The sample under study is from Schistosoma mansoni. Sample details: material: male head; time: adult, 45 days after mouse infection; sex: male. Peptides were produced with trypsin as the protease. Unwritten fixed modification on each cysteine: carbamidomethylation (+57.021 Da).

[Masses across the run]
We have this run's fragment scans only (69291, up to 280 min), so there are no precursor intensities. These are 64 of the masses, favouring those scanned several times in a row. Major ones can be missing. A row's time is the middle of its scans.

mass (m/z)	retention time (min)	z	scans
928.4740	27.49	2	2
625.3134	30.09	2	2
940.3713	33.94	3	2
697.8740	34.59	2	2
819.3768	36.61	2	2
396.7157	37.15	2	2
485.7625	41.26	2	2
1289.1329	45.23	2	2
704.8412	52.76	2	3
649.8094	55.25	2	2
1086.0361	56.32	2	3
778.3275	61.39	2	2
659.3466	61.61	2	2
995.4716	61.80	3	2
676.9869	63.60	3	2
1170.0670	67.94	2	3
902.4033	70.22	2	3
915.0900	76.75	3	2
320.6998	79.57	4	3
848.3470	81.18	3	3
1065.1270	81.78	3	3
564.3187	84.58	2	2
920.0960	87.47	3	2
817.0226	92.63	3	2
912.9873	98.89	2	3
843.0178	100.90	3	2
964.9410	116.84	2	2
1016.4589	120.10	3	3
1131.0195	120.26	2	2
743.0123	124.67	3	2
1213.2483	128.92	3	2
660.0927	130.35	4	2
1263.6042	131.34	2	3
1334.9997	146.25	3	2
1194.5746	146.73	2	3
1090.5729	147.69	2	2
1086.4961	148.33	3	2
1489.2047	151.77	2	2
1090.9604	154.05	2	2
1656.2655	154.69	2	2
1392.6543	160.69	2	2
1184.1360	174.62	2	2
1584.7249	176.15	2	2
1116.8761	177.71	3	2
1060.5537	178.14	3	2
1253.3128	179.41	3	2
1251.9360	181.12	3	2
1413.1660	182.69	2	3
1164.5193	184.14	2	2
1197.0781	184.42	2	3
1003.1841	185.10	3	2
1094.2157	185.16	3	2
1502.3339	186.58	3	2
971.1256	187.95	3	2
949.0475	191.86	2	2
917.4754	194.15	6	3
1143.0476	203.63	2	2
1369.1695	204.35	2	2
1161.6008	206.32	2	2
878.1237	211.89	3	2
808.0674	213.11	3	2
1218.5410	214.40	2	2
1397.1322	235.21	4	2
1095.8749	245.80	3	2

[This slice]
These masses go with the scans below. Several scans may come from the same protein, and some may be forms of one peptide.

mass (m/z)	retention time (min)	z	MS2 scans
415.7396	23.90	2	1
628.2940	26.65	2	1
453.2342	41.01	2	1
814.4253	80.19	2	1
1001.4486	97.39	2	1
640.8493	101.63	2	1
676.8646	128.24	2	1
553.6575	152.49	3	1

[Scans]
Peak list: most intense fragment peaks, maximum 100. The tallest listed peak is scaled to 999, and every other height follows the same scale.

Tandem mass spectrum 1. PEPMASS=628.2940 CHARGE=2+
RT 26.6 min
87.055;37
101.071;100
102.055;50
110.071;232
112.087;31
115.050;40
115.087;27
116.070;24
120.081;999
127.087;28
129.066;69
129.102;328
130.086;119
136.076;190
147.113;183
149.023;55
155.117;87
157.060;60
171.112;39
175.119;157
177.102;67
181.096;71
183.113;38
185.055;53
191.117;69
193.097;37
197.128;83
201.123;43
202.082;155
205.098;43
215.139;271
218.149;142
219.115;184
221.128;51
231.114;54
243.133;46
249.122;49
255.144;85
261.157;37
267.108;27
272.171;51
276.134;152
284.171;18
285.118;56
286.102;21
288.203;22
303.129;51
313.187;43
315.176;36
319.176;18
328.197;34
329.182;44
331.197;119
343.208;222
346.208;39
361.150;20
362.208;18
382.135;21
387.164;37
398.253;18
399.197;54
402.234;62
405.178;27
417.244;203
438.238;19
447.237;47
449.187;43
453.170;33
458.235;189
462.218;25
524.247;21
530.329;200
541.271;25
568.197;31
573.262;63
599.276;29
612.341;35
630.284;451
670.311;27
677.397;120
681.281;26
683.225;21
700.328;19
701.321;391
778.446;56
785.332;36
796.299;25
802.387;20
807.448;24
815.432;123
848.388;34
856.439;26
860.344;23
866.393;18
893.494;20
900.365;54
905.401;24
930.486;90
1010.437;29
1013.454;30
Call: EILDDAHEDAK
P(correct): 0.99
Alternatives: none in contention
Protein: Protein-serine/threonine kinase (A0A3Q0KH84)
Fragment ions: 102.055 a1, 110.071 H immonium, 129.102 y1-18, 130.086 y1-17, 147.113 y1, 201.123 y2-17, 215.139 a2, 218.149 y2, 243.133 b2, 462.218 y4, 599.276 y5, 670.311 y6, 785.332 y7, 900.365 y8, 905.401 b8-18, 1013.454 y9

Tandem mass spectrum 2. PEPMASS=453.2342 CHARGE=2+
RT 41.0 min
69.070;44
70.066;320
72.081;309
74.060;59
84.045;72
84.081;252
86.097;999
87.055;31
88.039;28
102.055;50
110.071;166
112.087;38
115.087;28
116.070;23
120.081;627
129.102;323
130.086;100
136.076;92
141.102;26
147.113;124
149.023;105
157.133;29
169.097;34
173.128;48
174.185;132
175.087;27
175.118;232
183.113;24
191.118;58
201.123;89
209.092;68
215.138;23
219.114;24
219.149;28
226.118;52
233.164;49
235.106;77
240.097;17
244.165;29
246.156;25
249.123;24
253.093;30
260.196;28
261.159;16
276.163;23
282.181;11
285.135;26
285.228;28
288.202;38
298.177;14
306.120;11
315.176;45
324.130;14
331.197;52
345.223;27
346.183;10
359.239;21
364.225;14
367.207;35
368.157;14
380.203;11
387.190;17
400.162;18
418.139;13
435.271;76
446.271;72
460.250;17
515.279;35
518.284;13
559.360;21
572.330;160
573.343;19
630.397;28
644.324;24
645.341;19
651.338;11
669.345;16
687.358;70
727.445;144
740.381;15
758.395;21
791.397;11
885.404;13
Call: FADHFIR
P(correct): 0.99
Alternatives: none in contention
Protein: Protein-serine/threonine kinase (A0A3Q0KH84)
Fragment ions: 86.097 L/I immonium, 88.039 D immonium, 110.071 H immonium, 112.087 R-17 immonium, 120.081 F immonium, 175.118 y1, 191.118 a2, 219.114 b2, 233.164 int. FI-28, 253.093 int. DH, 261.159 int. FI, 285.135 int. HF, 288.202 y2, 324.130 int. ADH, 400.162 int. DHF, 435.271 y3, 572.330 y4, 669.345 y5-18, 687.358 y5, 740.381 y6-18, 758.395 y6

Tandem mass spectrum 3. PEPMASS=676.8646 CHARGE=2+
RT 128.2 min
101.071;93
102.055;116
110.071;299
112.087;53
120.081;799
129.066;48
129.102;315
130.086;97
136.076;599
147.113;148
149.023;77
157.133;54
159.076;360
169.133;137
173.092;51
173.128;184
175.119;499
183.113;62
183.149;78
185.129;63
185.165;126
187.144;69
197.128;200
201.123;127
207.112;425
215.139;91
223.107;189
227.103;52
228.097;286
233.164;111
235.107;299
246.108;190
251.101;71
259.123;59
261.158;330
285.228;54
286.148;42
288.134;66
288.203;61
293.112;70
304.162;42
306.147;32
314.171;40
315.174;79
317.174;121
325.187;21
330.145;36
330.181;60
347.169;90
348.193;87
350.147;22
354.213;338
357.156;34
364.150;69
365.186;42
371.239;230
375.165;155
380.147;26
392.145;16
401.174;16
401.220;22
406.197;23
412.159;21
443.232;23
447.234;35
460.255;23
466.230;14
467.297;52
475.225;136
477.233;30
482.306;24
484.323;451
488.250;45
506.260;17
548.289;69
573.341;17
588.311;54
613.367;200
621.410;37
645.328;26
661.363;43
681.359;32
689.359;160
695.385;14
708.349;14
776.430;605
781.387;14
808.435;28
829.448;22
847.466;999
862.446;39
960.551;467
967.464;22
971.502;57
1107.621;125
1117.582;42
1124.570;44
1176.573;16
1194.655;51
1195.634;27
Call: SASFLAYELPVR
P(correct): 0.99
Alternatives: none in contention
Protein: Protein-serine/threonine kinase (A0A3Q0KH84)
Fragment ions: 102.055 E immonium, 112.087 R-17 immonium, 120.081 F immonium, 136.076 Y immonium, 157.133 int. LA-28, 159.076 b2, 169.133 int. PV-28, 175.119 y1, 185.129 int. LA, 197.128 int. PV, 207.112 int. SF-28, 228.097 b3-18, 233.164 int. FL-28, 235.107 int. SF, 246.108 b3, 261.158 int. FL, 288.134 int. ASF-18, 293.112 int. YE, 306.147 int. ASF, 330.181 int. SFL-18, 348.193 int. SFL, 354.213 y3-17, 364.150 int. AYE, 371.239 y3, 375.165 b4-18, 406.197 int. YEL, 467.297 y4-17, 477.233 int. LAYE, 484.323 y4, 488.250 b5-18, 506.260 b5, 613.367 y5, 776.430 y6, 829.448 y7-18, 847.466 y7, 960.551 y8, 1107.621 y9, 1194.655 y10

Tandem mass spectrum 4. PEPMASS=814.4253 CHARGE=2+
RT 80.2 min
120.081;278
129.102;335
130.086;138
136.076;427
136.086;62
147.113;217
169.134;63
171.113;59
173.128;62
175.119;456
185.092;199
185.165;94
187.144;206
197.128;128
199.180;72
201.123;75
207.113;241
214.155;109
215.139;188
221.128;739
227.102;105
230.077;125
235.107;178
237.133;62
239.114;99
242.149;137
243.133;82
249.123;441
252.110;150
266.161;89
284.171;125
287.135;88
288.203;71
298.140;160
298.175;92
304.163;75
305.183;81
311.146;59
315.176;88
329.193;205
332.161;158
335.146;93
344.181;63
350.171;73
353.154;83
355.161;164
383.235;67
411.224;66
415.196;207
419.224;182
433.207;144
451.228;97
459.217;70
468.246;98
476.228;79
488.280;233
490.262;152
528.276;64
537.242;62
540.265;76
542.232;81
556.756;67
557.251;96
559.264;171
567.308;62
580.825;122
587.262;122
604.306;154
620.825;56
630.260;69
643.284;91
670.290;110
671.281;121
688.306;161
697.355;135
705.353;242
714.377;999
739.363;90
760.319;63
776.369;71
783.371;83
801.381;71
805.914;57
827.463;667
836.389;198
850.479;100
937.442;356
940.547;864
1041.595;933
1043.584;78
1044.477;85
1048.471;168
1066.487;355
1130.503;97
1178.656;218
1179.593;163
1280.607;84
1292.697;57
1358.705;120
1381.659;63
Call: none found

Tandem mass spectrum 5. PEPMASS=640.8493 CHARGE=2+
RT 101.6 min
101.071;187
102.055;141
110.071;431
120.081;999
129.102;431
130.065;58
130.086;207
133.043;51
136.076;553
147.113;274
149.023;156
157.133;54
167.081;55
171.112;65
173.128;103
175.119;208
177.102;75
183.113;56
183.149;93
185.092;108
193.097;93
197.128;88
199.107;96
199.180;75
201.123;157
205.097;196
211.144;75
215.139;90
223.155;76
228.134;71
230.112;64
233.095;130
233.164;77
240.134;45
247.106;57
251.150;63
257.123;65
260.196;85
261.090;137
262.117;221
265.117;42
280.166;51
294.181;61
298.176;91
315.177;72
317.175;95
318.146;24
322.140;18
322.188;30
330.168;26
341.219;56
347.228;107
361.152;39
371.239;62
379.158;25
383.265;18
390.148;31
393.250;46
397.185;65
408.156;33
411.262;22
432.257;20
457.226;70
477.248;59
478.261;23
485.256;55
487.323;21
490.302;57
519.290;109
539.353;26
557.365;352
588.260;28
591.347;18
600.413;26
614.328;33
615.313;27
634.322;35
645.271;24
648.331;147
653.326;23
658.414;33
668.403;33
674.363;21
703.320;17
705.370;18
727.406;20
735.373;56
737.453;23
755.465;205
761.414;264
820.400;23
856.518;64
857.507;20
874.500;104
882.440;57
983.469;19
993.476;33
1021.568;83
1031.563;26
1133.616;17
Call: FGGYTPTPLSLK
P(correct): 0.99
Alternatives: none in contention
Protein: Protein-serine/threonine kinase (A0A3Q0KH84)
Fragment ions: 120.081 F immonium, 129.102 y1-18, 130.086 y1-17, 136.076 Y immonium, 147.113 y1, 177.102 a2, 205.097 b2, 260.196 y2, 262.117 b3, 280.166 int. PLS-18, 298.176 int. PLS, 322.140 int. GYT, 347.228 y3, 379.158 int. GGYT, 411.262 int. PLSL, 539.353 y5-18, 557.365 y5, 658.414 y6, 737.453 y7-18, 755.465 y7, 856.518 y8, 1133.616 y11

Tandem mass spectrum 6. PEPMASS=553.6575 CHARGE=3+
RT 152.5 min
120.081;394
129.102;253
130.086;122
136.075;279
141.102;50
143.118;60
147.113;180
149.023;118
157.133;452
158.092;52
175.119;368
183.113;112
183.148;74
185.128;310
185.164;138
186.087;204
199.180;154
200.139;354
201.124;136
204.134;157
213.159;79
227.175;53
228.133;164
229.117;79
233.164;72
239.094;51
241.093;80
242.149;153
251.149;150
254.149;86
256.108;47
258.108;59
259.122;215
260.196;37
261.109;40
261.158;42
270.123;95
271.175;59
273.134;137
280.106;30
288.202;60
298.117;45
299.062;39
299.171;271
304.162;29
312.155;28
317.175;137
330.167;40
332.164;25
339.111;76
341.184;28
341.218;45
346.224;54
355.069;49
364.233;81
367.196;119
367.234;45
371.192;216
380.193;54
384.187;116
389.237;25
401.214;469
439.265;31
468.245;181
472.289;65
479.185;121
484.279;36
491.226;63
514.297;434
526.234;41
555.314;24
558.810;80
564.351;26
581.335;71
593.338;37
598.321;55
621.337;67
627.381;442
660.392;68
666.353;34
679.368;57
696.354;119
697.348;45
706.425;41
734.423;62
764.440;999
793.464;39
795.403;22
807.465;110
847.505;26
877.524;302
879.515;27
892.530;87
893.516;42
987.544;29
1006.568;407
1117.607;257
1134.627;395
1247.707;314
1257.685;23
Call: LANILQEIHLLPER
P(correct): 0.99
Alternatives: none in contention
Protein: Protein-serine/threonine kinase (A0A3Q0KH84)
Fragment ions: 157.133 a2, 158.092 y1-17, 175.119 y1, 185.128 b2, 186.087 int. AN, 199.180 int. IL-28, 200.139 int. NI-28, 227.175 int. IL, 228.133 int. NI, 242.149 int. LQ, 251.149 int. IH, 258.108 int. QE, 271.175 a3, 299.171 b3, 304.162 y2, 341.218 int. NIL, 364.233 int. IHL, 371.192 int. LQE, 380.193 int. EIH, 384.187 y3-17, 401.214 y3, 439.265 y7(2+), 484.279 int. ILQE, 514.297 y4, 558.810 y9-18(2+), 627.381 y5, 764.440 y6, 877.524 y7, 1006.568 y8, 1117.607 y9-17, 1134.627 y9, 1247.707 y10

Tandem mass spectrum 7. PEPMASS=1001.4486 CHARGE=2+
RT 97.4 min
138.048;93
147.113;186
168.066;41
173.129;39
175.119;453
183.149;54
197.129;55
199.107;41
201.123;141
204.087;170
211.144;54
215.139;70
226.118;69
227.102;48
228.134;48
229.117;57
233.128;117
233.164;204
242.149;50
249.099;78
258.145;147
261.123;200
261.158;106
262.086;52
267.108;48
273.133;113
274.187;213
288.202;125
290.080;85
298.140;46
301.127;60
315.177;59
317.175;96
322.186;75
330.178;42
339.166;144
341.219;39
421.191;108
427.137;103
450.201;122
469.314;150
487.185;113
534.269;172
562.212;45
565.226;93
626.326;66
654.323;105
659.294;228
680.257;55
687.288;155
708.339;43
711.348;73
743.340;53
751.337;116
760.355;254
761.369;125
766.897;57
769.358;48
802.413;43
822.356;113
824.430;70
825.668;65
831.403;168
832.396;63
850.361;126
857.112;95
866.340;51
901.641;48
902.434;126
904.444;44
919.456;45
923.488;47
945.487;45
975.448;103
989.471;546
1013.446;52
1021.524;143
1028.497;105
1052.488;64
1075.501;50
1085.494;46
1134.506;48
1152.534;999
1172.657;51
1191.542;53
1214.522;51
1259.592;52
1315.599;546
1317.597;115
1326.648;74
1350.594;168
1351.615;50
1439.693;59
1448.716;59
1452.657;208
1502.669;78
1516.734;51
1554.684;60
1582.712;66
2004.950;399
Call: FLCEHYYSAAPEMEVR
P(correct): 0.99
Alternatives: none in contention
Protein: Protein-serine/threonine kinase (A0A3Q0KH84)
Fragment ions: 175.119 y1, 233.164 a2, 261.158 b2, 274.187 y2, 298.140 int. APE, 421.191 b3, 427.137 int. CEH, 487.185 int. PEME, 534.269 y4, 659.294 a5, 687.288 b5, 743.340 y6-17, 822.356 a6, 831.403 y7, 850.361 b6, 902.434 y8, 989.471 y9, 1152.534 y10, 1315.599 y11, 1452.657 y12

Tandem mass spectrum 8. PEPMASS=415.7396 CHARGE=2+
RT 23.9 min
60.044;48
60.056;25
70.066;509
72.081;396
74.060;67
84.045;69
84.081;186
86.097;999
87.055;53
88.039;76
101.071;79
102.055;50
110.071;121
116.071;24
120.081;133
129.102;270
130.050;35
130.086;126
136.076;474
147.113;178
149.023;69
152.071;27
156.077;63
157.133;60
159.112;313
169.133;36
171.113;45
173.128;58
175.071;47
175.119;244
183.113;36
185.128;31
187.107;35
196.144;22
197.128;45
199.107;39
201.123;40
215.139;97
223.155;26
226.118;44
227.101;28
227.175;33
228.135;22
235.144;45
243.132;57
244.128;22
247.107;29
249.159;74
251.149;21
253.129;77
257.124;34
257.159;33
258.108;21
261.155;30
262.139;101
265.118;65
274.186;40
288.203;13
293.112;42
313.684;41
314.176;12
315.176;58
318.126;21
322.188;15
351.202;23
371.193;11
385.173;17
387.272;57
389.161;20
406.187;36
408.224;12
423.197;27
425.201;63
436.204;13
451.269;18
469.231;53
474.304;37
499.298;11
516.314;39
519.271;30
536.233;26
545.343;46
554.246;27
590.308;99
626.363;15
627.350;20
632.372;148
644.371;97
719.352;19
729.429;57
Call: TPSASLVR
P(correct): 0.80
Alternatives: SVQEIVR (0.20)
The fragments do not clearly separate these candidates.
Protein: Protein-serine/threonine kinase (A0A3Q0KH84), if the peptide is right
Fragment ions (top candidate): 60.044 S immonium, 70.066 P immonium, 72.081 V immonium, 74.060 a1, 86.097 L/I immonium, 171.113 a2, 175.119 y1, 199.107 b2, 257.159 y2-17, 274.186 y2, 387.272 y3, 474.304 y4, 545.343 y5, 632.372 y6, 729.429 y7
Likely also present: LEAIACR (2+), giving 243.132 b2, 406.187 y3, 519.271 y4, 590.308 y5, 719.352 y6

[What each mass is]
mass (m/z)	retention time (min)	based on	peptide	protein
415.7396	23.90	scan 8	TPSASLVR (uncertain)	Protein-serine/threonine kinase (A0A3Q0KH84), if the peptide is right
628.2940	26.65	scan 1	EILDDAHEDAK	Protein-serine/threonine kinase (A0A3Q0KH84)
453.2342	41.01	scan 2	FADHFIR	Protein-serine/threonine kinase (A0A3Q0KH84)
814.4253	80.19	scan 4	no label	-
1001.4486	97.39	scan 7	FLCEHYYSAAPEMEVR	Protein-serine/threonine kinase (A0A3Q0KH84)
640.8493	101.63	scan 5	FGGYTPTPLSLK	Protein-serine/threonine kinase (A0A3Q0KH84)
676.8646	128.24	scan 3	SASFLAYELPVR	Protein-serine/threonine kinase (A0A3Q0KH84)
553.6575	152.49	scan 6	LANILQEIHLLPER	Protein-serine/threonine kinase (A0A3Q0KH84)

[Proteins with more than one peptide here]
- Scans 1, 2, 3, 5, 6 and 7: 6 peptides of Protein-serine/threonine kinase (A0A3Q0KH84). These scans cover residues 14-32, 46-71 and 194-220 of its 412 residues. Scan 8 may belong here too.